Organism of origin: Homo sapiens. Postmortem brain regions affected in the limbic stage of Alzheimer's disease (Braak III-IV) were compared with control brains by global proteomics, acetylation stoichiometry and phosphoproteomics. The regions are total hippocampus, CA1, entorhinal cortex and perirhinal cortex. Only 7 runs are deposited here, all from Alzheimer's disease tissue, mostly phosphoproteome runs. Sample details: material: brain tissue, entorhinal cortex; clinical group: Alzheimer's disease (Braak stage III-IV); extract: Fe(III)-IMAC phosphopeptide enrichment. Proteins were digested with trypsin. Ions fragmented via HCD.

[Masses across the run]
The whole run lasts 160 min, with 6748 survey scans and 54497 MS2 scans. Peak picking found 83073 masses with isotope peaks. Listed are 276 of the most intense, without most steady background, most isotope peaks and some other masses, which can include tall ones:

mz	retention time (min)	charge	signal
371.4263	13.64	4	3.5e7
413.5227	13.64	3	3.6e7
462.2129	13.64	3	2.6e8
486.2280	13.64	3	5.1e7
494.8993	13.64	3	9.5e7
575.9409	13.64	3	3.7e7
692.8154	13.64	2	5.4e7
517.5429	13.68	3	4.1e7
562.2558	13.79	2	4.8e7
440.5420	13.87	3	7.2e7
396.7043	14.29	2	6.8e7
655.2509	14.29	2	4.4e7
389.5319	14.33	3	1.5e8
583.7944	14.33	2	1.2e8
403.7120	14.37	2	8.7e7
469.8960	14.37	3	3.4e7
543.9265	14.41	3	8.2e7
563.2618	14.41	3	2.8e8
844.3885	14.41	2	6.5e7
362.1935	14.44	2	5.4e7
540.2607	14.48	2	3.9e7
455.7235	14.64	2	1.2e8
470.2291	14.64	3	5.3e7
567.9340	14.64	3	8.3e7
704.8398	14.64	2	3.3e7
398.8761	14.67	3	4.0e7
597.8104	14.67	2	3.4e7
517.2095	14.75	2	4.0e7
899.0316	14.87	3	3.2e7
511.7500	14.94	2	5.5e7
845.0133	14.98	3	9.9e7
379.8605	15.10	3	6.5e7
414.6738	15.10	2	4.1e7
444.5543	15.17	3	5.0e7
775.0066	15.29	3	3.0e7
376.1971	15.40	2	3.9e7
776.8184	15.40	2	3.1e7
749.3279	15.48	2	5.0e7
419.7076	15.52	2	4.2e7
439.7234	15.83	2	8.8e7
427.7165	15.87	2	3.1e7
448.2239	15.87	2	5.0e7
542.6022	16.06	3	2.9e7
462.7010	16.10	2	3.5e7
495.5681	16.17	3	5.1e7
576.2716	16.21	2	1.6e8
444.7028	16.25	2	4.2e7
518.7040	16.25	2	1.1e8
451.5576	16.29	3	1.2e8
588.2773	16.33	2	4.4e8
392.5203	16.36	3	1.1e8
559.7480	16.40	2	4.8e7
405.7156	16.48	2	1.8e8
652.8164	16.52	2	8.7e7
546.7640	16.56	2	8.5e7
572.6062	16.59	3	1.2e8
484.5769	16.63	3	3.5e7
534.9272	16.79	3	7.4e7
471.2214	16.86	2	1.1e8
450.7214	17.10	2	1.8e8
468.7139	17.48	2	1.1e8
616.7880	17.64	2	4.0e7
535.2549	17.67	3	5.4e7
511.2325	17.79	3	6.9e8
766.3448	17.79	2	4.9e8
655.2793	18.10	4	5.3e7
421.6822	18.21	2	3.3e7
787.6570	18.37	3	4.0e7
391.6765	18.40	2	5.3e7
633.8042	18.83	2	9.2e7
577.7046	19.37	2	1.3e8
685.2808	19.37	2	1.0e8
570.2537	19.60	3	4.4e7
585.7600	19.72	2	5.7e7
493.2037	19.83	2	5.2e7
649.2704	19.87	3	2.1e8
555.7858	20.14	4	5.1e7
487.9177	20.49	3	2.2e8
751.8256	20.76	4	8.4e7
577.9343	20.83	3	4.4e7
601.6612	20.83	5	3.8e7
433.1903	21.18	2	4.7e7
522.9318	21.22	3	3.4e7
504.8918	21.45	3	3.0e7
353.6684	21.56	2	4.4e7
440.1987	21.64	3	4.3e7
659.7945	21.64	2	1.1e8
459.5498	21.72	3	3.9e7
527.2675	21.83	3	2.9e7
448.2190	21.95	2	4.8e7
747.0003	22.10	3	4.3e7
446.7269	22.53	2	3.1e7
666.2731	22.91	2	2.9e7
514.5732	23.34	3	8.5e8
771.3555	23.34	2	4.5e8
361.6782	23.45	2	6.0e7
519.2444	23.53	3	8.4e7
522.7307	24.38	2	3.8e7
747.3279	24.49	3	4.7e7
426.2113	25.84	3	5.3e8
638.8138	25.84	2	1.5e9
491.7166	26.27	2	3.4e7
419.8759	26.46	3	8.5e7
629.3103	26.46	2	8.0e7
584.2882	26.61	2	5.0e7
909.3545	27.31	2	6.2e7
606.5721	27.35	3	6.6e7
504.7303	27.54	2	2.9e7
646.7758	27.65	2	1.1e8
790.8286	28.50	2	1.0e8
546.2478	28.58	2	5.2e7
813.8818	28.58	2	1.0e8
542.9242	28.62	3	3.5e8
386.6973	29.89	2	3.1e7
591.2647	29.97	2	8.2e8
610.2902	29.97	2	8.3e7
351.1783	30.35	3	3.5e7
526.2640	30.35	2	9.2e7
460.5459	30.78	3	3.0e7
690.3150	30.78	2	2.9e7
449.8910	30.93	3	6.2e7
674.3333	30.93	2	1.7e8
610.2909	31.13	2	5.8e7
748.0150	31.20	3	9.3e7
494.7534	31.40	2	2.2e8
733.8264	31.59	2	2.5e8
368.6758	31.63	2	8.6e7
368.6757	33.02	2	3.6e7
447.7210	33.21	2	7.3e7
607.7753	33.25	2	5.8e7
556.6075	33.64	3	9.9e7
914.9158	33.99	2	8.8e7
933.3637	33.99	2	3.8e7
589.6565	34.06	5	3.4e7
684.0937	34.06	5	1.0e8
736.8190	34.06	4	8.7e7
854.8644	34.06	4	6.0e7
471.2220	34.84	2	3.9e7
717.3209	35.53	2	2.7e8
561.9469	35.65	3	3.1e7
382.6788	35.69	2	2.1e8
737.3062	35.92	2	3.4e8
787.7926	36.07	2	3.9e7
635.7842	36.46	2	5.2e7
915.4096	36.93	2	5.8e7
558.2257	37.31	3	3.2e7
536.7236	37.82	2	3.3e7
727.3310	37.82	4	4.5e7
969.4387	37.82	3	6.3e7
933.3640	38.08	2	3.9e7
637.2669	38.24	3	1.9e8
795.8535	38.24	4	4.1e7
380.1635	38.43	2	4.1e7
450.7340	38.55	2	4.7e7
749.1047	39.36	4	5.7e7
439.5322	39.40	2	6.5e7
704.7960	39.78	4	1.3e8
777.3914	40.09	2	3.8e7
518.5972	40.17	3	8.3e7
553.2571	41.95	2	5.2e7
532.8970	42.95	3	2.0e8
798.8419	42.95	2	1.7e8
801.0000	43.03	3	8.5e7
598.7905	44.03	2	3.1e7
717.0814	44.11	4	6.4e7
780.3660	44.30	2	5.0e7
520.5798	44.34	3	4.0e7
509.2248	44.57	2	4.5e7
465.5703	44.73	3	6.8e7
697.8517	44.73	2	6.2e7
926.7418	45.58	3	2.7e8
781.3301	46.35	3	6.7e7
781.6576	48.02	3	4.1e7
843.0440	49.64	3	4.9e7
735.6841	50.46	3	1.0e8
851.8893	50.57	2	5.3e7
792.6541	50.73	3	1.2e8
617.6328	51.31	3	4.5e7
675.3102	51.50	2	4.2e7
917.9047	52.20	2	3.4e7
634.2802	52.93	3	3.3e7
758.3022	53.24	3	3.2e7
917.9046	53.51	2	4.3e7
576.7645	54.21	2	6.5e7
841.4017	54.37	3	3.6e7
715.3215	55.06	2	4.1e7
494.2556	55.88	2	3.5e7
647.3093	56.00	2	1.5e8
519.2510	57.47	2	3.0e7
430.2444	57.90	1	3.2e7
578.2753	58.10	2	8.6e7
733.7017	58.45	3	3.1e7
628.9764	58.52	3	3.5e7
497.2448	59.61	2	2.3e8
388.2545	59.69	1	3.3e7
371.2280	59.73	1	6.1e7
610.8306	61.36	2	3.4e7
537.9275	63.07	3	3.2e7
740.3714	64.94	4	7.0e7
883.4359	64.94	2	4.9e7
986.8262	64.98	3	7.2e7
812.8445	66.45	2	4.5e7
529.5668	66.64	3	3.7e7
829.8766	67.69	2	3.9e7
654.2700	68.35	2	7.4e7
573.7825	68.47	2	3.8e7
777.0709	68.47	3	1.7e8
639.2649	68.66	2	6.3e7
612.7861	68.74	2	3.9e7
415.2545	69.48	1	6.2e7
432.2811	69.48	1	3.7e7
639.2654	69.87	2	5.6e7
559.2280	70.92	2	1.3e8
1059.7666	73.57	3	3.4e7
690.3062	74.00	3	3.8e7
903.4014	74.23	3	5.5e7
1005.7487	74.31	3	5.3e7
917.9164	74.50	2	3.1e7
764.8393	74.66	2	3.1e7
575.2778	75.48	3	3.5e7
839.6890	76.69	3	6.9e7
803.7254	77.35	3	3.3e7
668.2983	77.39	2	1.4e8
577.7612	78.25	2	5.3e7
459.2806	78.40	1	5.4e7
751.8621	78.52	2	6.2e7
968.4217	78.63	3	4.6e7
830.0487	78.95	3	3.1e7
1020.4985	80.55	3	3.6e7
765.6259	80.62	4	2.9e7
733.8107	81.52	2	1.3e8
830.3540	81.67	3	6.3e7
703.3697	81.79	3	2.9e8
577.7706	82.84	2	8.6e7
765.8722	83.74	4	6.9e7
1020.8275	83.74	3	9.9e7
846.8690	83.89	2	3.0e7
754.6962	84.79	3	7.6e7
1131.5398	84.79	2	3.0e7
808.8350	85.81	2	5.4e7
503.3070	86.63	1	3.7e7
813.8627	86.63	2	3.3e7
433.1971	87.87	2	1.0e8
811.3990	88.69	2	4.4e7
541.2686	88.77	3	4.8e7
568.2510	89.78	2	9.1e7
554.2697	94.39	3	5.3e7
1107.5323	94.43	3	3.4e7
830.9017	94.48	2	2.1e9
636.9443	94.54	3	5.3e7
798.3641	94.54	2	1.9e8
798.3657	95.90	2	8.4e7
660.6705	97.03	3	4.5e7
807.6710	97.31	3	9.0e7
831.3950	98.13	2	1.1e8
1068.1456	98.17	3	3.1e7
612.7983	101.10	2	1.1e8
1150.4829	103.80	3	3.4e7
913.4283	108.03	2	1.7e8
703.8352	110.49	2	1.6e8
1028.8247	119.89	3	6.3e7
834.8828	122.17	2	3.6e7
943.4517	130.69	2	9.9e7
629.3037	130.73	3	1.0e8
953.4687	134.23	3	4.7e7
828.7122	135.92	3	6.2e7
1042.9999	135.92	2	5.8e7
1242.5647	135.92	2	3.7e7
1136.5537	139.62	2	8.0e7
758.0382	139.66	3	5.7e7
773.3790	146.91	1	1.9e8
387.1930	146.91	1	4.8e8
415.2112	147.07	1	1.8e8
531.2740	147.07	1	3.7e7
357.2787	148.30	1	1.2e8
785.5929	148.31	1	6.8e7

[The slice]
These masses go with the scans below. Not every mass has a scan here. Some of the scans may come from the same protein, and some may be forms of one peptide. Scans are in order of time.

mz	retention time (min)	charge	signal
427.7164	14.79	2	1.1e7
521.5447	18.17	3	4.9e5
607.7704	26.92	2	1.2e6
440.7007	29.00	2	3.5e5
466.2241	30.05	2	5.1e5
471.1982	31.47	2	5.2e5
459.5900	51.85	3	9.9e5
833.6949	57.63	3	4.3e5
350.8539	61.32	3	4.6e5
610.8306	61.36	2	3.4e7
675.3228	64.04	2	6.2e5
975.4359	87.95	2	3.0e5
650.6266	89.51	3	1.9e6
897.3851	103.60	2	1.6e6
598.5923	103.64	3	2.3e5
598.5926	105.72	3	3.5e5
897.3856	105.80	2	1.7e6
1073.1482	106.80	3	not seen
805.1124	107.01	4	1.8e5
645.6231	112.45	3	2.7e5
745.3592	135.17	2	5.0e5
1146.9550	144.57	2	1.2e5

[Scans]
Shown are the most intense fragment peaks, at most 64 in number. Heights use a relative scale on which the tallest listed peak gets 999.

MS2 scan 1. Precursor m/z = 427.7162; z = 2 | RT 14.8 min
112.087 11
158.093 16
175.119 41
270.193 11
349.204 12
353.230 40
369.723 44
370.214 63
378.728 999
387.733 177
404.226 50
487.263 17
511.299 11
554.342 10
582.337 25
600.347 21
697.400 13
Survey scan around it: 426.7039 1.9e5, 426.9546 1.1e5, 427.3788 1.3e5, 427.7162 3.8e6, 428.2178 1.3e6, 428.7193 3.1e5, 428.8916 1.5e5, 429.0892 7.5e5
Top hit: RIT(ph)SAAR
ID confidence: very high
Runners-up: none in contention
Protein: Glial fibrillary acidic protein (GFAP, P14136)
Fragment matches: 378.728 (precursor-H3PO4^2); 404.226 (y4); 175.119 (y1); 353.230 (b3-H3PO4); 582.337 (b6-H3PO4); 600.347 (y6-H3PO4); 487.263 (y5-H3PO4); 158.093 (y1-NH3); 511.299 (b5-H3PO4); 112.087 (immonium R-NH3); 270.193 (b2)

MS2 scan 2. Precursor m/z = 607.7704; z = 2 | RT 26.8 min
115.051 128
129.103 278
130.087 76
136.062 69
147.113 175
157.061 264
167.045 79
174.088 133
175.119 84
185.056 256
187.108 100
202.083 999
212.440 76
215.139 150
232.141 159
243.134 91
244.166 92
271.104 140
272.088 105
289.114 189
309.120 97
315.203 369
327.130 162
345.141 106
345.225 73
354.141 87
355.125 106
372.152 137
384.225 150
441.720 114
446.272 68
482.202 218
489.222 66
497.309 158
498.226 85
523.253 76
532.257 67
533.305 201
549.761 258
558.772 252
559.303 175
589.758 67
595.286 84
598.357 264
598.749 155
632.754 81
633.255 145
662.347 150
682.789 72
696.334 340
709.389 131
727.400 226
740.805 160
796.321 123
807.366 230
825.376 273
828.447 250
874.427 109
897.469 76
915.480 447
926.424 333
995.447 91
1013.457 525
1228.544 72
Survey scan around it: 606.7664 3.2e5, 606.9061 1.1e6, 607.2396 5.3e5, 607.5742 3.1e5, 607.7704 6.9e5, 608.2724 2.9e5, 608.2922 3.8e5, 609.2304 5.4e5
Top hit: SNSTETLS(ph)PAK
ID confidence: very high
Runners-up: none in contention
Protein: Disintegrin and metalloproteinase domain-containing protein 22 (ADAM22, Q9P0K1)
Fragment matches: 202.083 (b2); 1013.457 (y9); 915.480 (y9-H3PO4); 315.203 (y3); 696.334 (y6); 926.424 (y8); 129.103 (y1-H2O); 825.376 (y7); 598.357 (y6-H3PO4); 185.056 (b2-NH3); 828.447 (y8-H3PO4); 807.366 (y7-H2O); 727.400 (y7-H3PO4); 482.202 (y4); 289.114 (b3); 147.113 (y1); 497.309 (y5-H3PO4); 384.225 (y4-H3PO4); 215.139 (int. TL); 271.104 (b3-H2O); 372.152 (b4-H2O); 174.088 (a2); 272.088 (b3-NH3); 995.447 (y9-H2O); 498.226 (y9-H2O^2); 595.286 (y5); 130.087 (y1-NH3)

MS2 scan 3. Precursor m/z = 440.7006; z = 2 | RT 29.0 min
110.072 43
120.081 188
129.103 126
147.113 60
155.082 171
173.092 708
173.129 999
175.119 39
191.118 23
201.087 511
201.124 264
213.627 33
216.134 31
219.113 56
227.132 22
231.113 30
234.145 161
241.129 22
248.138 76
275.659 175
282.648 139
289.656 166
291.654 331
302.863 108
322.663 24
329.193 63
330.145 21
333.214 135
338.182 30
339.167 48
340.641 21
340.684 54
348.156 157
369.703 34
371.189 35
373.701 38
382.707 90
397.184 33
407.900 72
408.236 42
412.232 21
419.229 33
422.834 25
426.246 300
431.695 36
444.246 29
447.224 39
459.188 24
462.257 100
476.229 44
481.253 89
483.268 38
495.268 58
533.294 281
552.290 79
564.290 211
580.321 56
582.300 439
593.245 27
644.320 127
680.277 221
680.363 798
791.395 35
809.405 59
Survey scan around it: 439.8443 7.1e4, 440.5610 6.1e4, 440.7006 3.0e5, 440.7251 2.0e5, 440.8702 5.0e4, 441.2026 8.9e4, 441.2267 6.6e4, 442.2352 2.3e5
Top hit: SLSS(ph)PPGR
ID confidence: very high
Runners-up: none in contention
Protein: von Willebrand factor A domain-containing protein 5B2 (VWA5B2, Q8N398)
Fragment matches: 173.129 (a2); 582.300 (y6-H3PO4); 291.654 (y6-H3PO4^2); 426.246 (y4); 201.124 (b2); 680.277 (y6); 248.138 (y5-H3PO4^2); 329.193 (y3); 495.268 (y5-H3PO4); 408.236 (y4-H2O); 175.119 (y1); 431.695 (precursor-H2O^2); 213.627 (y4^2); 397.184 (y7^2); 593.245 (y5); 340.641 (y6^2)

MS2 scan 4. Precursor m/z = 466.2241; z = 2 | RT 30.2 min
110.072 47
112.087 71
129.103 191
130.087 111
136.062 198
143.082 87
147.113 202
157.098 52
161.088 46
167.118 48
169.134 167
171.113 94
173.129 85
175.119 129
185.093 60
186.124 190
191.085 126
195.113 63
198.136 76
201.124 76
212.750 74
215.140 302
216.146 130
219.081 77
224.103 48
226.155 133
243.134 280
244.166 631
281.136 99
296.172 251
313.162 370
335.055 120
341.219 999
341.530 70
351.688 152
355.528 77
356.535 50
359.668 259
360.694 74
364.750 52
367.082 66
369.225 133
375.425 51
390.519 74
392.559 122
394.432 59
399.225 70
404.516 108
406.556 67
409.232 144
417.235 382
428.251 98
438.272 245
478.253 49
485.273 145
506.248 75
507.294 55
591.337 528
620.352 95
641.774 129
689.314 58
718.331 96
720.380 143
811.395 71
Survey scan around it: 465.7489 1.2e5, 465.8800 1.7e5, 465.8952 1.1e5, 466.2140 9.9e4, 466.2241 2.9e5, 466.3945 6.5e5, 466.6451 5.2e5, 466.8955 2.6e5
Top hit: LEIS(ph)PHR
ID confidence: high
Runners-up: none in contention
Protein: Isoform 6 of Rho GTPase-activating protein 7 (DLC1, Q96QB1-6) (or a close relative)
Fragment matches: 591.337 (y5-H3PO4); 417.235 (precursor-H3PO4^2); 215.140 (a2); 243.134 (b2); 296.172 (y5-H3PO4^2); 409.232 (y3); 720.380 (y6-H3PO4); 175.119 (y1); 360.694 (y6-H3PO4^2); 112.087 (immonium R-NH3); 689.314 (y5); 478.253 (y4-H3PO4); 110.072 (immonium H)

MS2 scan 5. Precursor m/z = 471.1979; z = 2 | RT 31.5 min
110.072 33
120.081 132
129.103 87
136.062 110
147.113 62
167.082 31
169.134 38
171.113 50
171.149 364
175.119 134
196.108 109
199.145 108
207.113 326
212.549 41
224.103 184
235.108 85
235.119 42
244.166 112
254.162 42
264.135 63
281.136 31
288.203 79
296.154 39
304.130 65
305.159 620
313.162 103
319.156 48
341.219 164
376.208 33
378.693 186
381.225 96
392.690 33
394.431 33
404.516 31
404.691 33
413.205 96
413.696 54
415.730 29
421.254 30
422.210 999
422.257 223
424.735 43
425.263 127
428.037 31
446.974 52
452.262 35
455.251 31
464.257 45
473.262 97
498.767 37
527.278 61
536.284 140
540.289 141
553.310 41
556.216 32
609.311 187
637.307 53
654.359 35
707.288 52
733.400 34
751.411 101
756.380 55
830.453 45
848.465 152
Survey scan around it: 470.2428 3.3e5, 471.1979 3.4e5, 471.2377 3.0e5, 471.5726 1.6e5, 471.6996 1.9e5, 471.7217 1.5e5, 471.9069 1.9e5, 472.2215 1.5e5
Top hit: SFS(ph)DHIR
ID confidence: very high
Runners-up: none in contention
Protein: Isoform 6 of Rho GTPase-activating protein 7 (DLC1, Q96QB1-6)
Fragment matches: 422.210 (precursor-H3PO4^2); 305.159 (y5-H3PO4^2); 207.113 (a2); 609.311 (y5-H3PO4); 378.693 (y6-H3PO4^2); 540.289 (y4); 175.119 (y1); 120.081 (immonium F); 425.263 (y3); 235.108 (b2); 288.203 (y2); 304.130 (b3-H3PO4); 756.380 (y6-H3PO4); 707.288 (y5); 110.072 (immonium H); 556.216 (b5-H3PO4)

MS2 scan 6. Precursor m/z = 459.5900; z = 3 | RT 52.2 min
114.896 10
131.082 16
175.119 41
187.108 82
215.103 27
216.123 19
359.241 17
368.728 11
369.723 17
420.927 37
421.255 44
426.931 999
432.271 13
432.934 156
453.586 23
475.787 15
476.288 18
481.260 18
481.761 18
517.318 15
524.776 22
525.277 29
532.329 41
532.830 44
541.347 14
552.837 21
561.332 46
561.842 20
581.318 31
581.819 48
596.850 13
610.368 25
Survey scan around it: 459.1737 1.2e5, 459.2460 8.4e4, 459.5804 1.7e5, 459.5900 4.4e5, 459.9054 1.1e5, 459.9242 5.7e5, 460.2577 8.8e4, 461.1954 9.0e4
Top hit: RLGPGTRLS(ph)LAR
ID confidence: high
Runners-up: none in contention
Protein: Glial fibrillary acidic protein (GFAP, P14136)
Fragment matches: 426.931 (precursor-H3PO4^3); 175.119 (y1); 453.586 (precursor-H2O^3); 552.837 (b11-H3PO4^2); 561.842 (y11-H3PO4^2); 369.723 (b7^2); 359.241 (y3); 517.318 (b10-H3PO4^2); 541.347 (y5-H3PO4)

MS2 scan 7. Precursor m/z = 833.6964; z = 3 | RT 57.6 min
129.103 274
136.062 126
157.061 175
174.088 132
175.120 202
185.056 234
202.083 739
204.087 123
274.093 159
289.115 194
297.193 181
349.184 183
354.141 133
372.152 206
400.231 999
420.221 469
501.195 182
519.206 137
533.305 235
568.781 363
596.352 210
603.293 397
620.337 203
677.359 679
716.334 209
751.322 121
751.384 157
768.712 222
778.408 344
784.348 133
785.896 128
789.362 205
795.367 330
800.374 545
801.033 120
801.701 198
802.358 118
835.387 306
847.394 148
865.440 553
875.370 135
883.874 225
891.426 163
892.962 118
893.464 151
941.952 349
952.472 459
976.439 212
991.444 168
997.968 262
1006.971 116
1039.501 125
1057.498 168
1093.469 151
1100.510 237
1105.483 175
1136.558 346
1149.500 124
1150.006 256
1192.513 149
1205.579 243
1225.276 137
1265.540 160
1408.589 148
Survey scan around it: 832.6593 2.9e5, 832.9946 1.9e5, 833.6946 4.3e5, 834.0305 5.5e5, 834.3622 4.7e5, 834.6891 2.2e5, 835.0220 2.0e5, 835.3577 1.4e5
Top hit: SNSTETLS(ph)PAKS(ph)PSSSTGSIASSR
ID confidence: very high
Runners-up: none in contention
Protein: Disintegrin and metalloproteinase domain-containing protein 22 (ADAM22, Q9P0K1)
Fragment matches: 202.083 (b2); 677.359 (y7); 865.440 (y9); 800.374 (y16^2); 420.221 (y4); 952.472 (y10); 603.293 (y13-H3PO4^2); 568.781 (y12^2); 941.952 (y19-H3PO4^2); 1136.558 (y12); 778.408 (y8); 1150.006 (y22^2+i); 1205.579 (y13-H3PO4); 1100.510 (y22-H3PO4^2); 533.305 (y5); 185.056 (b2-NH3); 883.874 (y17^2); 716.334 (y14^2); 372.152 (b4-H2O); 620.337 (y6); 175.120 (y1); 289.115 (b3); 349.184 (y3); 501.195 (b5-H2O); 297.193 (int. PAK); 991.444 (b20-H3PO4^2); 891.426 (y18-H3PO4^2); 1265.540 (b12-H3PO4); 751.384 (y16-H3PO4^2); 519.206 (b5); 174.088 (a2); 1039.501 (y11); 1149.500 (y22^2); 801.033 (precursor-H3PO4^3); 802.358 (b8-H3PO4)

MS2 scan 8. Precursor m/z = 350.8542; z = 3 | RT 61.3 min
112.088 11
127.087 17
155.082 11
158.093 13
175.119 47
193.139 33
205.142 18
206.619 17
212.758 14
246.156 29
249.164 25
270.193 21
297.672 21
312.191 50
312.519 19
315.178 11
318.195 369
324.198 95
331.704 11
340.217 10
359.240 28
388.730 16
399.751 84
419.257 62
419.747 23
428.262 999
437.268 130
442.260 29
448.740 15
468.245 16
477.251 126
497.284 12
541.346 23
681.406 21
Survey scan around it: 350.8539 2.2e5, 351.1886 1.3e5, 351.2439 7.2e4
Relative to scan 6, the neutral mass is about 326.21 Da lighter. Recurring here: that scan's y1 and y3. Moved by the same mass, divided by the ion's charge: scan 6's b7^2 to 206.619 (b4^2 here).
Top hit: PGTRLS(ph)LAR
ID confidence: low
Runners-up: PGT(ph)RLSLAR [low]
Protein: Glial fibrillary acidic protein (GFAP, P14136)
Fragment matches for the leading candidate: 428.262 (y4-H3PO4); 318.195 (precursor-H3PO4^3); 477.251 (y8^2); 399.751 (y7-H3PO4^2); 175.119 (y1); 246.156 (y2); 359.240 (y3); 541.346 (y5-H3PO4); 297.672 (b6-H3PO4^2); 270.193 (int. RL); 127.087 (a2); 206.619 (b4^2); 468.245 (y8-H2O^2); 448.740 (y7^2); 158.093 (y1-NH3); 155.082 (b2); 112.088 (immonium R-NH3); 315.178 (int. GTR)

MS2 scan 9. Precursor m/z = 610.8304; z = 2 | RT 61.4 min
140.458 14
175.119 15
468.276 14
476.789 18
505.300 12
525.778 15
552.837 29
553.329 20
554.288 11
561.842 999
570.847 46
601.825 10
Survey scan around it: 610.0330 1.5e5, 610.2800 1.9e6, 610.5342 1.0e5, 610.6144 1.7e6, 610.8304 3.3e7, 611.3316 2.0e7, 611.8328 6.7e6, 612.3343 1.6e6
Top hit: LGPGTRLS(ph)LAR
ID confidence: low
Runners-up: LGPGT(ph)RLSLAR [very low]
Protein: Glial fibrillary acidic protein (GFAP, P14136)
Fragment matches for the leading candidate: 561.842 (precursor-H3PO4^2); 476.789 (y9-H3PO4^2); 175.119 (y1); 525.778 (y9^2); 505.300 (y10-H3PO4^2); 554.288 (y10^2); 601.825 (precursor-H2O^2)

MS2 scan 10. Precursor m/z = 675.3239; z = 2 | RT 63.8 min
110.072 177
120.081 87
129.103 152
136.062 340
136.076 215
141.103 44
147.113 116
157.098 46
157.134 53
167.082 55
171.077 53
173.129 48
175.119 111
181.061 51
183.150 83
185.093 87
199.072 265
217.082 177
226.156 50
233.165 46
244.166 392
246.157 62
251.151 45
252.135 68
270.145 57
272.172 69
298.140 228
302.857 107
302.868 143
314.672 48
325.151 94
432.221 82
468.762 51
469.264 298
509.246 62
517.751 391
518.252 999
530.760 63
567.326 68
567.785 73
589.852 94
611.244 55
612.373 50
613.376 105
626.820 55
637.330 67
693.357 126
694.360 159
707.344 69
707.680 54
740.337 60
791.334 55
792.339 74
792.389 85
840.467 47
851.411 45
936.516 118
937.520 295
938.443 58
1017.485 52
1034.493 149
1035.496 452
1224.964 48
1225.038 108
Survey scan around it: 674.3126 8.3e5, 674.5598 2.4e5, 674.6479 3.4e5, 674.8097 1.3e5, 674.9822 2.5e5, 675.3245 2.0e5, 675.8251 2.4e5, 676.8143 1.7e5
Top hit: ESVPSAS(ph)PTGIPK
ID confidence: low
Runners-up: ESVPS(ph)ASPTGIPK [very low]
Protein: Intermembrane lipid transfer protein VPS13D (VPS13D, Q5THJ4)
Fragment matches for the leading candidate: 244.166 (y2); 517.751 (y10^2); 199.072 (b2-H2O); 298.140 (b3-H2O); 217.082 (b2); 129.103 (y1-H2O); 1034.493 (y10); 936.516 (y10-H3PO4); 147.113 (y1); 468.762 (y10-H3PO4^2); 612.373 (y6); 226.156 (y2-H2O)

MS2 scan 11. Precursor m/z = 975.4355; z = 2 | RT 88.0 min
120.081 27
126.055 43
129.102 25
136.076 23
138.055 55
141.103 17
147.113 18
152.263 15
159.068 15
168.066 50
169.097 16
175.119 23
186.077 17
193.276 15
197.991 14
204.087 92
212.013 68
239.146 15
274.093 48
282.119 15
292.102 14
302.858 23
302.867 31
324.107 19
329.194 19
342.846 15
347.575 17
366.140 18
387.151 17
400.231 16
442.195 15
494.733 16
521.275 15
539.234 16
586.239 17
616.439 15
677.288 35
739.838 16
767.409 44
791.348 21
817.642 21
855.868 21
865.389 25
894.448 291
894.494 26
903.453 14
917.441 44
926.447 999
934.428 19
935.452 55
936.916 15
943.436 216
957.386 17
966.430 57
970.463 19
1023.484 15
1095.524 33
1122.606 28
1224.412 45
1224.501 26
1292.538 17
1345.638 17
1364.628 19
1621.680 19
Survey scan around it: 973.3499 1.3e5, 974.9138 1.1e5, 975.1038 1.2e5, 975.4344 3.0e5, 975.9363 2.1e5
Top hit: RS(ph)YVSSGEMM(ox)VGGLAPGR
ID confidence: low
Runners-up: RS(ph)YVSSGEM(ox)MVGGLAPGR [low]; RSY(ph)VSSGEM(ox)MVGGLAPGR [very low]
Protein: Glial fibrillary acidic protein (GFAP, P14136)
Fragment matches for the leading candidate: 926.447 (precursor-H3PO4^2); 943.436 (precursor-CH4SO^2); 966.430 (precursor-H2O^2); 136.076 (immonium Y); 175.119 (y1); 329.194 (y3); 1364.628 (y14); 324.107 (b2); 1621.680 (b15); 586.239 (b4); 400.231 (y4)

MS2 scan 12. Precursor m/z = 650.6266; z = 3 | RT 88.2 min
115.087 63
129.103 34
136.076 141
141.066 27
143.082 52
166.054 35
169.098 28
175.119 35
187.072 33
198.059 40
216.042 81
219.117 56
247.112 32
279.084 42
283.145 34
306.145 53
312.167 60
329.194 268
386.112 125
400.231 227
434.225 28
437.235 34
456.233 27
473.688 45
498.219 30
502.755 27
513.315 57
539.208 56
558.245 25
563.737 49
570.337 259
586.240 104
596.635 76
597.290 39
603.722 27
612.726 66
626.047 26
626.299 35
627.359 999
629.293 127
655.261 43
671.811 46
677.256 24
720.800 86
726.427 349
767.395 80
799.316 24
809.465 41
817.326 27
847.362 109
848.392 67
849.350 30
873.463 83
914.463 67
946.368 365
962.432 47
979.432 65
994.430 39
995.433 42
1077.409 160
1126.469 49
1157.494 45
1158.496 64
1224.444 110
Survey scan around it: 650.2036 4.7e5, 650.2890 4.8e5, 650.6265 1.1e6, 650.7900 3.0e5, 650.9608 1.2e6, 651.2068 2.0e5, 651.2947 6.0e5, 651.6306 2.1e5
Top hit: RS(ph)YVSSGEMM(ox)VGGLAPGR
ID confidence: high
Runners-up: none in contention
Protein: Glial fibrillary acidic protein (GFAP, P14136)
Fragment matches: 627.359 (y7); 946.368 (b8); 726.427 (y8); 329.194 (y3); 570.337 (y6); 400.231 (y4); 1077.409 (b9); 136.076 (immonium Y); 629.293 (precursor-CH4SO^3); 1224.444 (b10); 586.240 (b4); 873.463 (y9); 848.392 (b8-H3PO4); 612.726 (b10^2); 979.432 (b9-H3PO4); 312.167 (y3-NH3); 513.315 (y5); 539.208 (b9^2); 219.117 (int. M(ox)V-CO); 563.737 (b10-H3PO4^2); 1126.469 (b10-H3PO4); 473.688 (b8^2); 655.261 (b5-H2O); 279.084 (int. MM(ox)); 809.465 (y9-CH4SO); 175.119 (y1); 437.235 (y9^2); 187.072 (int. GE); 247.112 (int. M(ox)V); 169.098 (int. AP); 502.755 (y10^2); 817.326 (b7); 603.722 (b10-H2O^2); 558.245 (a4); 799.316 (b7-H2O)

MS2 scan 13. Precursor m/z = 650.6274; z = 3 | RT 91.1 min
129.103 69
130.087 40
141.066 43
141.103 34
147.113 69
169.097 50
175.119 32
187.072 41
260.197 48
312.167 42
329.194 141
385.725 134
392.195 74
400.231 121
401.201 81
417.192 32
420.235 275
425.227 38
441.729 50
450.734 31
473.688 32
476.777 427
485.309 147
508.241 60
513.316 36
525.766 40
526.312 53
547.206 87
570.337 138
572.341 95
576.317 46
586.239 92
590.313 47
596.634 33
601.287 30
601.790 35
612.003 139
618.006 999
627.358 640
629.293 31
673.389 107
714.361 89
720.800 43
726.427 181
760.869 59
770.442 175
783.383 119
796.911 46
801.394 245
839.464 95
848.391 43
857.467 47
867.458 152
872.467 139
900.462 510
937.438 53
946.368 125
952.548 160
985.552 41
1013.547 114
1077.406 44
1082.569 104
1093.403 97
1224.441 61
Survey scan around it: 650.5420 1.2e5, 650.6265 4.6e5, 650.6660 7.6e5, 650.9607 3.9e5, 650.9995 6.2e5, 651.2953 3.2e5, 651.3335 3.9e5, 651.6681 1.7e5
Same precursor as scan 12, but 3 min later. A modification may sit on another residue here, which would move the fragments between the two sites. The peaks in common include that scan's b10, y1, y3, y4, y5, y6, y7 and y8.
Top hit: RSY(ph)VSSGEM(ox)MVGGLAPGR
ID confidence: low
Runners-up: RS(ph)YVSSGEM(ox)MVGGLAPGR [very low]; RSYVS(ph)SGEM(ox)MVGGLAPGR [very low]
Protein: Glial fibrillary acidic protein (GFAP, P14136)
Fragment matches for the leading candidate: 627.358 (y7); 726.427 (y8); 329.194 (y3); 570.337 (y6); 946.368 (b8); 400.231 (y4); 1093.403 (b9); 586.239 (b4); 547.206 (b9^2); 1224.441 (b10); 857.467 (y9); 312.167 (y3-NH3); 513.316 (y5); 175.119 (y1); 473.688 (b8^2); 629.293 (precursor-CH4SO^3)

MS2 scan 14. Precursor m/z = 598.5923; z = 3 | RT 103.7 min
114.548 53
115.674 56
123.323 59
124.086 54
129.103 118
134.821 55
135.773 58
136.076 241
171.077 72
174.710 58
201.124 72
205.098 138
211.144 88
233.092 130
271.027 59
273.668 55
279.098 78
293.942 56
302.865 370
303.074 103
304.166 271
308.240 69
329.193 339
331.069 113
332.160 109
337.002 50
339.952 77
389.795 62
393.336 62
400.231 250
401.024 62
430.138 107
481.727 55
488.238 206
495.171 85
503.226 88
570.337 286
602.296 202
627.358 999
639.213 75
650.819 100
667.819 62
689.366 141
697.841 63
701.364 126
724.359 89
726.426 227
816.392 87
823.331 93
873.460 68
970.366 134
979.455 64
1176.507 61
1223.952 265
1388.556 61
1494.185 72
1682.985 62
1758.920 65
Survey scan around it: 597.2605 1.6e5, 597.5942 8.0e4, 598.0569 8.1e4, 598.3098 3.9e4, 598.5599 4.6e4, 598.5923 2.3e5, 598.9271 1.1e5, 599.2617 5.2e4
Relative to scan 12, this peptide measures about 156.10 Da lighter. The peaks in common include scan 12's y3, y4, y6, y7, y8 and y9. Moved by the same mass: that scan's b4 to 430.138 (b3 here).
Top hit: S(ph)YVSSGEMM(ox)VGGLAPGR
ID confidence: very high
Runners-up: none in contention
Protein: Glial fibrillary acidic protein (GFAP, P14136)
Fragment matches: 627.358 (y7); 329.193 (y3); 570.337 (y6); 400.231 (y4); 136.076 (immonium Y); 726.426 (y8); 970.366 (b9-H3PO4); 233.092 (b2-H3PO4); 331.069 (b2); 332.160 (b3-H3PO4); 430.138 (b3); 303.074 (a2); 823.331 (b8-H3PO4); 873.460 (y9)

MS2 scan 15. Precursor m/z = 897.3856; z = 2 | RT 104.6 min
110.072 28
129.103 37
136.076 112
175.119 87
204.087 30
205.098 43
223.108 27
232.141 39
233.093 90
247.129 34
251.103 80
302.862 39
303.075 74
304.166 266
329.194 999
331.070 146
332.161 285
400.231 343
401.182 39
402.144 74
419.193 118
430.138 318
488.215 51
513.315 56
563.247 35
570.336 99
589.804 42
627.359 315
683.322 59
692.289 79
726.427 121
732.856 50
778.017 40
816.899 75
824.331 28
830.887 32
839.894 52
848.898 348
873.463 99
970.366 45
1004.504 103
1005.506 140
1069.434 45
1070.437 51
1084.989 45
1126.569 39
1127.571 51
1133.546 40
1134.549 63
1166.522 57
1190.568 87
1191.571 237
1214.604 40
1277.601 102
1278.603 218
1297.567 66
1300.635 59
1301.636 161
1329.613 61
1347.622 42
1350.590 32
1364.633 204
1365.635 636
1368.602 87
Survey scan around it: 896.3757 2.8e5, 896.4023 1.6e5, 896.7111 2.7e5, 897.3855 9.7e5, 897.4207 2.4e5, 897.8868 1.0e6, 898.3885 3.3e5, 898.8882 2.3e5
The same neutral mass as scan 14, at another charge. Shared peaks include that scan's b2, b3, y3, y4, y6, y7, y8 and y9.
Top hit: S(ph)YVSSGEMM(ox)VGGLAPGR
ID confidence: high
Runners-up: none in contention
Protein: Glial fibrillary acidic protein (GFAP, P14136)
Fragment matches: 329.194 (y3); 400.231 (y4); 430.138 (b3); 627.359 (y7); 332.161 (b3-H3PO4); 1364.633 (y14); 331.070 (b2); 726.427 (y8); 419.193 (b4-H3PO4); 136.076 (immonium Y); 1004.504 (y10); 1277.601 (y13); 570.336 (y6); 873.463 (y9); 233.093 (b2-H3PO4); 1190.568 (y12); 175.119 (y1); 692.289 (b7-H3PO4); 303.075 (a2); 402.144 (a3); 1300.635 (y14-CH4SO); 513.315 (y5); 1070.437 (b10-H3PO4+i); 1127.571 (y12-CH4SO+i); 1069.434 (b10-H3PO4); 970.366 (b9-H3PO4); 1133.546 (y11); 1126.569 (y12-CH4SO); 232.141 (y2); 563.247 (b6-H3PO4)

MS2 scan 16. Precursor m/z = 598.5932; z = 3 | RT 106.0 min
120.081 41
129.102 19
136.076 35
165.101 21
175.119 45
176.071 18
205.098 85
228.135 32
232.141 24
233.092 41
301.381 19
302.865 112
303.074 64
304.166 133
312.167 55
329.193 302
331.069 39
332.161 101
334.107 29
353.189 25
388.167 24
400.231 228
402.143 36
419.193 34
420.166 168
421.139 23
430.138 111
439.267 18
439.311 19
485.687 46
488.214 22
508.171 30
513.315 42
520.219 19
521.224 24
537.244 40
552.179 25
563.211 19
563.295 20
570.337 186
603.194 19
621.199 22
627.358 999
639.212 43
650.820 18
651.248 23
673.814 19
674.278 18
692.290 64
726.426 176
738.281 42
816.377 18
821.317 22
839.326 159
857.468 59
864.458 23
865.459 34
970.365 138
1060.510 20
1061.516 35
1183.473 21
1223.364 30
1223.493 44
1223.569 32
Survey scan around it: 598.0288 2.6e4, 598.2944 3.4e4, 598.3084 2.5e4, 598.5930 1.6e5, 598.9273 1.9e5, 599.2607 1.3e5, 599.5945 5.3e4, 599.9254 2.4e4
The same neutral mass as scan 15, at another charge. A modification may sit on another residue here, which would move the fragments between the two sites. Shared peaks include scan 15's y1, y2, y3, y4, y5, y6, y7 and y8.
Top hit: S(ph)YVSSGEM(ox)MVGGLAPGR
ID confidence: very high
Runners-up: none in contention
Protein: Glial fibrillary acidic protein (GFAP, P14136)
Fragment matches: 627.358 (y7); 329.193 (y3); 400.231 (y4); 570.337 (y6); 726.426 (y8); 839.326 (b8-H3PO4); 970.365 (b9-H3PO4); 430.138 (b3); 332.161 (b3-H3PO4); 692.290 (b7-H3PO4); 303.074 (a2); 857.468 (y9); 312.167 (y3-NH3); 175.119 (y1); 513.315 (y5); 233.092 (b2-H3PO4); 331.069 (b2); 402.143 (a3); 136.076 (immonium Y); 419.193 (b4-H3PO4); 228.135 (int. GGL); 334.107 (int. GEM(ox)); 232.141 (y2); 421.139 (int. SGEM(ox)); 1183.473 (b12-H3PO4); 165.101 (y3^2); 673.814 (y14-H2O^2)

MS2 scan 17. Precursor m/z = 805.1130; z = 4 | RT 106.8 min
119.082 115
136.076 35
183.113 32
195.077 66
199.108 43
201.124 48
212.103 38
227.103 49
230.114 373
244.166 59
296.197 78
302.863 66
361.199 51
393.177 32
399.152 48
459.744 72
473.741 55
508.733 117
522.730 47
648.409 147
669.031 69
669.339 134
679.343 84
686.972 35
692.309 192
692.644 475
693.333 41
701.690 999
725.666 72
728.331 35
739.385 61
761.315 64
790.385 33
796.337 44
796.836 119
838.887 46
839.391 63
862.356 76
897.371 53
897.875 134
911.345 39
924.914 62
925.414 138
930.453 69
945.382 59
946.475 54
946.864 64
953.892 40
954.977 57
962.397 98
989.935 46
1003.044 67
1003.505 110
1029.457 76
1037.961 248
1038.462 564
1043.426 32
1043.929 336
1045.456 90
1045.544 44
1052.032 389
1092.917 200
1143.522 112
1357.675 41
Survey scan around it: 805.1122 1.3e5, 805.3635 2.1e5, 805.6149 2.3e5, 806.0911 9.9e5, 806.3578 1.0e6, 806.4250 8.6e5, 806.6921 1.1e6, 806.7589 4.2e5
Top hit: AALS(ph)HSGSPGVVPEGN(deam)GTFLDDTHNVSEWR
ID confidence: high
Runners-up: none in contention
Protein: Intermembrane lipid transfer protein VPS13D (VPS13D, Q5THJ4)
Fragment matches: 1038.462 (b21^2+i); 1037.961 (b21^2); 692.309 (y18^3); 1143.522 (b12); 1029.457 (b21-NH3^2); 839.391 (y14^2+i); 924.914 (y16^2); 945.382 (b10); 473.741 (b11-H3PO4^2); 946.475 (b11-H3PO4); 361.199 (y2); 522.730 (b11^2); 838.887 (y14^2); 1045.544 (b12-H3PO4); 693.333 (b8-H3PO4); 790.385 (y6)

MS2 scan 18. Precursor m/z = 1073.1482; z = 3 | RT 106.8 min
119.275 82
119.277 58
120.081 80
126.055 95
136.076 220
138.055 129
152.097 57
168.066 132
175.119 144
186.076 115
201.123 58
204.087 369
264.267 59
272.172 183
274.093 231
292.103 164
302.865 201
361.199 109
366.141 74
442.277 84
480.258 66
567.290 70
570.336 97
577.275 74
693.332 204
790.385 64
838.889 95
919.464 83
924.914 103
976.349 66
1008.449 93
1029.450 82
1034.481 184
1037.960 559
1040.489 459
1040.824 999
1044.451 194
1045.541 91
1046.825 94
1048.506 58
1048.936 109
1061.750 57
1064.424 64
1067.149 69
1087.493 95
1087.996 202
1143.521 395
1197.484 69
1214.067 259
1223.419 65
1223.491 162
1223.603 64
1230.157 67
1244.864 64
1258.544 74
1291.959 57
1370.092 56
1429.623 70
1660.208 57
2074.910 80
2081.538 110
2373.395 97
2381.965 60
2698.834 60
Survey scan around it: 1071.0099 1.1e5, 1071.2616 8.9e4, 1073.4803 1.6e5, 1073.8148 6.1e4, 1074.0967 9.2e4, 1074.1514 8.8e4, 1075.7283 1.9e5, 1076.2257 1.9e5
Same neutral mass as scan 17, at another charge and at about the same time. A modification may sit on another residue here, which would move the fragments between the two sites. Shared peaks include scan 17's b12, b21^2, y2, y6, y14^2 and y16^2.
Top hit: AALSHSGS(ph)PGVVPEGN(deam)GTFLDDTHNVSEWR
ID confidence: high
Runners-up: none in contention
Protein: Intermembrane lipid transfer protein VPS13D (VPS13D, Q5THJ4)
Fragment matches: 1040.824 (precursor-H3PO4^3+i); 1037.960 (b21^2); 1040.489 (precursor-H3PO4^3); 1143.521 (b12); 1214.067 (y22^2); 693.332 (b8-H3PO4); 1087.996 (y19^2+i); 1044.451 (b11); 175.119 (y1); 361.199 (y2); 924.914 (y16^2); 838.889 (y14^2); 1087.493 (y19^2); 1045.541 (b12-H3PO4); 1029.450 (b21-NH3^2); 120.081 (immonium F); 2074.910 (b21); 1258.544 (y10); 577.275 (y4); 567.290 (b6); 1067.149 (precursor-H2O^3); 480.258 (b5); 790.385 (y6)

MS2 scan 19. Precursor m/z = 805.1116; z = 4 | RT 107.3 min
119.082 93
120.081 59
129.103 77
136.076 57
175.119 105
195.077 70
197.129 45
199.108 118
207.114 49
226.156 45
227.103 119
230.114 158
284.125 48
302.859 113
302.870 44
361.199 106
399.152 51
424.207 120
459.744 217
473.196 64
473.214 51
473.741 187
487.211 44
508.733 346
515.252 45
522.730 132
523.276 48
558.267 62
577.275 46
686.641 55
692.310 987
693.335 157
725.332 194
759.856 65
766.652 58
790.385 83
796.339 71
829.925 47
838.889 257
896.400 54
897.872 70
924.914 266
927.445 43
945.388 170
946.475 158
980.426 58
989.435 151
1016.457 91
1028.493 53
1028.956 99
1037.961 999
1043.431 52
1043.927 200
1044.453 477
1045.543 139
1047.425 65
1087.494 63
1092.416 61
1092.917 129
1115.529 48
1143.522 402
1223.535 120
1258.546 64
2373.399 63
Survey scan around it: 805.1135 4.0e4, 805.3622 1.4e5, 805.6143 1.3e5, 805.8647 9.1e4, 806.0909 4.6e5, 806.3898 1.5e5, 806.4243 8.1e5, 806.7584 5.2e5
Same neutral mass as scan 18, at another charge. A modification may sit on another residue here, which would move the fragments between the two sites. Recurring here: that scan's y1, y2, y4, y6, y10, y14^2, y16^2 and y19^2.
Top hit: AALS(ph)HSGSPGVVPEGN(deam)GTFLDDTHNVSEWR
ID confidence: high
Runners-up: none in contention
Protein: Intermembrane lipid transfer protein VPS13D (VPS13D, Q5THJ4)
Fragment matches: 1037.961 (b21^2); 692.310 (y18^3); 1044.453 (b11); 1143.522 (b12); 924.914 (y16^2); 838.889 (y14^2); 725.332 (y19^3); 473.741 (b11-H3PO4^2); 945.388 (b10); 946.475 (b11-H3PO4); 693.335 (b8-H3PO4); 989.435 (y17^2); 1045.543 (b12-H3PO4); 522.730 (b11^2); 424.207 (b10-H3PO4^2); 227.103 (int. PE); 199.108 (int. PE-CO); 361.199 (y2); 175.119 (y1); 1028.956 (b21-H2O^2); 1016.457 (a11); 790.385 (y6); 759.856 (y12^2); 473.196 (b10^2); 1258.546 (y10); 1087.494 (y19^2); 120.081 (immonium F); 980.426 (y17-H2O^2); 896.400 (y15^2); 1028.493 (y8); 399.152 (int. PEGN(deam)); 473.214 (y3-NH3); 284.125 (int. PEG); 523.276 (b12-H3PO4^2); 1115.529 (a12); 577.275 (y4); 197.129 (int. VP); 927.445 (y7)

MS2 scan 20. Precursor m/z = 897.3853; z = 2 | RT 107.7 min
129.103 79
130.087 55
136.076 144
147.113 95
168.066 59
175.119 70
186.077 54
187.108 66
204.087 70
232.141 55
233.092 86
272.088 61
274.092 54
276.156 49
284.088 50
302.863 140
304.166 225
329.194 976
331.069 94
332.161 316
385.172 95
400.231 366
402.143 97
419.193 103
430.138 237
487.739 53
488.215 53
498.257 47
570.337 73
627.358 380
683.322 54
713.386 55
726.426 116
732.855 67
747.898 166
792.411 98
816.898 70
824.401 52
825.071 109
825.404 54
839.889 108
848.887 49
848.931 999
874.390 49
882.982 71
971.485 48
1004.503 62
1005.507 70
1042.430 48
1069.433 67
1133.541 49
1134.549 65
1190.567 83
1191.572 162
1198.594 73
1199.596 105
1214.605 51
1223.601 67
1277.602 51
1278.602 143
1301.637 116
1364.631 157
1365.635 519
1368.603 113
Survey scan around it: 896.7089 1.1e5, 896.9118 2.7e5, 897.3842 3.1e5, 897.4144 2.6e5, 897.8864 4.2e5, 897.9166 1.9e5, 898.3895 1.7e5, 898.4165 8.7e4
The same precursor as scan 15, but 3 min later. A modification may sit on another residue here, which would move the fragments between the two sites. Recurring here: that scan's y6, y7, y8, y10, y11, y12, y13 and y14.
Top hit: S(ph)YVSSGEM(ox)MVGGLAPGR
ID confidence: low
Runners-up: S(ph)YVSSGEMM(ox)VGGLAPGR [low]
Protein: Glial fibrillary acidic protein (GFAP, P14136)
Fragment matches for the leading candidate: 329.194 (y3); 627.358 (y7); 400.231 (y4); 332.161 (b3-H3PO4); 430.138 (b3); 1364.631 (y14); 136.076 (immonium Y); 726.426 (y8); 419.193 (b4-H3PO4); 402.143 (a3); 331.069 (b2); 233.092 (b2-H3PO4); 1190.567 (y12); 570.337 (y6); 1005.507 (y10+i); 175.119 (y1); 1069.433 (b10-H3PO4); 187.108 (int. VS); 1134.549 (y11+i); 1004.503 (y10); 232.141 (y2); 1277.602 (y13); 1133.541 (y11)

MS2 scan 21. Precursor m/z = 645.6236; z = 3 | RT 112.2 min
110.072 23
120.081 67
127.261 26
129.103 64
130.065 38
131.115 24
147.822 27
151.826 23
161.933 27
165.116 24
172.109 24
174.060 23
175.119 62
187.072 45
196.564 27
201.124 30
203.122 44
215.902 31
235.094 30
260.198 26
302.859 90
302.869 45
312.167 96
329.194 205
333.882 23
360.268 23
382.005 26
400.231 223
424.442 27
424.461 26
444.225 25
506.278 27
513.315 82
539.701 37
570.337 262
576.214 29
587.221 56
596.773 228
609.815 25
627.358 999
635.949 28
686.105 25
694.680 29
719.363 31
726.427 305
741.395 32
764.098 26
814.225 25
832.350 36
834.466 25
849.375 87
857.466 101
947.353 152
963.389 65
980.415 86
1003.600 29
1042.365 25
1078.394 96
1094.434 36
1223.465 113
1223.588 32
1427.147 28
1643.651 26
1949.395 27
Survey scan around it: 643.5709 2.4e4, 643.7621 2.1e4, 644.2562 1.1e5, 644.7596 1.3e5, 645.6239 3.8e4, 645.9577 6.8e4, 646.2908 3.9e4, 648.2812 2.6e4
Top hit: RSYVS(ph)SGEMMVGGLAPGR isolated at M+1
ID confidence: low
Runners-up: RSYVSS(ph)GEMMVGGLAPGR isolated at M+1 [very low]
Protein: Glial fibrillary acidic protein (GFAP, P14136)
Fragment matches for the leading candidate: 627.358 (y7); 726.427 (y8); 570.337 (y6); 400.231 (y4); 329.194 (y3); 857.466 (y9); 312.167 (y3-NH3); 513.315 (y5); 175.119 (y1); 187.072 (int. GE); 506.278 (b4)

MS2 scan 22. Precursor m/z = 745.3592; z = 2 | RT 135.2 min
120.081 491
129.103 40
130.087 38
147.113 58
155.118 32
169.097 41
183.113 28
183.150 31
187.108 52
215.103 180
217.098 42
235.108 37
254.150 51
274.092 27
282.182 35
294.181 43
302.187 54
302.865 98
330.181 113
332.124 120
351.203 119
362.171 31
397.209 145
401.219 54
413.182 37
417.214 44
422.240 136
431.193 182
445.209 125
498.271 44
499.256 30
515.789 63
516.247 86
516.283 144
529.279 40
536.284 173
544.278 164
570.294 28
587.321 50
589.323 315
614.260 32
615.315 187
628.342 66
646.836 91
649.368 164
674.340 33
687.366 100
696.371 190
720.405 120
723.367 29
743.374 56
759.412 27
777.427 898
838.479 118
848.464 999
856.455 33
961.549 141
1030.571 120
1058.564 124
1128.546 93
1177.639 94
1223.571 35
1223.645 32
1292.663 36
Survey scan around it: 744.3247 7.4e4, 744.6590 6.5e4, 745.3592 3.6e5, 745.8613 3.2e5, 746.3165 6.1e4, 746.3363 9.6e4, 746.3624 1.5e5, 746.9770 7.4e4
Top hit: VDFS(ph)LAGALNAGFK
ID confidence: very high
Runners-up: none in contention
Protein: Glial fibrillary acidic protein (GFAP, P14136)
Fragment matches: 848.464 (y9); 777.427 (y8); 120.081 (immonium F); 589.323 (y12-H3PO4^2); 696.371 (precursor-H3PO4^2); 615.315 (b6-H3PO4); 431.193 (b4-H3PO4); 215.103 (b2); 536.284 (y5); 649.368 (y6); 544.278 (b5-H3PO4); 961.549 (y10); 422.240 (y4); 1030.571 (y11-H3PO4); 720.405 (y7); 351.203 (y3); 1177.639 (y12-H3PO4); 1128.546 (y11); 646.836 (y13-H3PO4^2); 515.789 (y11-H3PO4^2); 147.113 (y1); 743.374 (b8-H3PO4); 187.108 (a2); 294.181 (y2); 129.103 (y1-H2O); 130.087 (y1-NH3); 1292.663 (y13-H3PO4); 856.455 (b9-H3PO4); 362.171 (b3)

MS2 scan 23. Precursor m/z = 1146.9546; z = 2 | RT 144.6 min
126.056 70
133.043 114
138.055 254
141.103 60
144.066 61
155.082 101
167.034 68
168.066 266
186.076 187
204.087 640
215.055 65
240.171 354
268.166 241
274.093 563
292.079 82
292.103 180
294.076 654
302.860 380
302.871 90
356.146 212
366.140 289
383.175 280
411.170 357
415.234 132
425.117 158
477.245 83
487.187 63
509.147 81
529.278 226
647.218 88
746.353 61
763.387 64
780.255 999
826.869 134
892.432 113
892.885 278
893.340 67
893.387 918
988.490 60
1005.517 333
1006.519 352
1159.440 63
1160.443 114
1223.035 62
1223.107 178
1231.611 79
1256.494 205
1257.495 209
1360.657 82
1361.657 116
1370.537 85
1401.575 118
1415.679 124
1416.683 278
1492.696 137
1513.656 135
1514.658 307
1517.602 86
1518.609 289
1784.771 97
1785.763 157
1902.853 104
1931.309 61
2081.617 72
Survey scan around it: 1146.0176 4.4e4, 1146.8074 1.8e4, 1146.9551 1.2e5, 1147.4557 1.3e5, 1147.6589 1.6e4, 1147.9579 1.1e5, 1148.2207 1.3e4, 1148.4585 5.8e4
Top hit: (pyro)-QMS(ph)VPGIFNPHEIPEEMC(cam)D
ID confidence: very high
Runners-up: none in contention
Protein: Exportin-1 (XPO1, O14980)
Fragment matches: 780.255 (y6); 294.076 (y2); 411.170 (b4-H3PO4); 892.885 (y15^2); 268.166 (int. PGI); 529.278 (int. PGIFN); 356.146 (int. PEE); 1257.495 (y10+i); 1256.494 (y10); 425.117 (y3); 1785.763 (y15+i); 1513.656 (b13); 415.234 (int. PGIF); 1415.679 (b13-H3PO4); 133.043 (immonium C(cam)); 1784.771 (y15); 647.218 (int. PEEMC(cam)); 1517.602 (y12); 1370.537 (y11); 477.245 (int. PHEI); 509.147 (b4); 893.340 (y7); 487.187 (int. PEEM); 1159.440 (y9)

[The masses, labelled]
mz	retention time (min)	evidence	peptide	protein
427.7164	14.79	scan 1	RIT(ph)SAAR	GFAP
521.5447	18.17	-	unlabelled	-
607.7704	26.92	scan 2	SNSTETLS(ph)PAK	ADAM22
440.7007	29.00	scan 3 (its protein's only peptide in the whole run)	SLSS(ph)PPGR	VWA5B2 (rests on one peptide)
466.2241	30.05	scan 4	LEIS(ph)PHR	DLC1 (or a close relative)
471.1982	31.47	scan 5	SFS(ph)DHIR	DLC1
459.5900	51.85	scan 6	RLGPGTRLS(ph)LAR	GFAP
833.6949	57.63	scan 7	SNSTETLS(ph)PAKS(ph)PSSSTGSIASSR	ADAM22
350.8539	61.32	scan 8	PGTRLS(ph)LAR (site uncertain)	GFAP
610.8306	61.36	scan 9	LGPGTRLS(ph)LAR (site uncertain)	GFAP
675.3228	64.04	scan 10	ESVPSAS(ph)PTGIPK (site uncertain)	VPS13D
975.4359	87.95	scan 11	RS(ph)YVSSGEMM(ox)VGGLAPGR (site uncertain)	GFAP
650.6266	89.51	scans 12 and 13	RS(ph)YVSSGEMM(ox)VGGLAPGR	GFAP
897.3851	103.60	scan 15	S(ph)YVSSGEMM(ox)VGGLAPGR	GFAP
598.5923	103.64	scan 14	S(ph)YVSSGEMM(ox)VGGLAPGR	GFAP
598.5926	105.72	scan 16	S(ph)YVSSGEM(ox)MVGGLAPGR	GFAP
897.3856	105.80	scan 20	S(ph)YVSSGEM(ox)MVGGLAPGR (site uncertain)	GFAP
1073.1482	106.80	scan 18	AALSHSGS(ph)PGVVPEGN(deam)GTFLDDTHNVSEWR	VPS13D
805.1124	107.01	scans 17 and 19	AALS(ph)HSGSPGVVPEGN(deam)GTFLDDTHNVSEWR	VPS13D
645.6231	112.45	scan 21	RSYVS(ph)SGEMMVGGLAPGR isolated at M+1 (site uncertain)	GFAP
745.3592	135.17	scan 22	VDFS(ph)LAGALNAGFK	GFAP
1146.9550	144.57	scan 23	(pyro)-QMS(ph)VPGIFNPHEIPEEMC(cam)D	XPO1

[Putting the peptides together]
- Scans 1, 6, 8, 9, 11, 12, 13, 14, 15, 16, 20, 21 and 22: 7 peptides of Glial fibrillary acidic protein (GFAP, P14136). These scans cover residues 5-41 and 50-63 of its 432 residues.
- Scans 2 and 7: 2 peptides of Disintegrin and metalloproteinase domain-containing protein 22 (ADAM22, Q9P0K1). These scans cover residues 855-878 of its 906 residues.
- Scans 4 and 5: 2 peptides of Isoform 6 of Rho GTPase-activating protein 7 (DLC1, Q96QB1-6). These scans cover residues 20-26 and 111-117 of its 1125 residues. 1 of the peptides could also come from a close relative.
- Scans 10, 17, 18 and 19: 2 peptides of Intermembrane lipid transfer protein VPS13D (VPS13D, Q5THJ4). These scans cover residues 2073-2085 and 2912-2941 of its 4388 residues.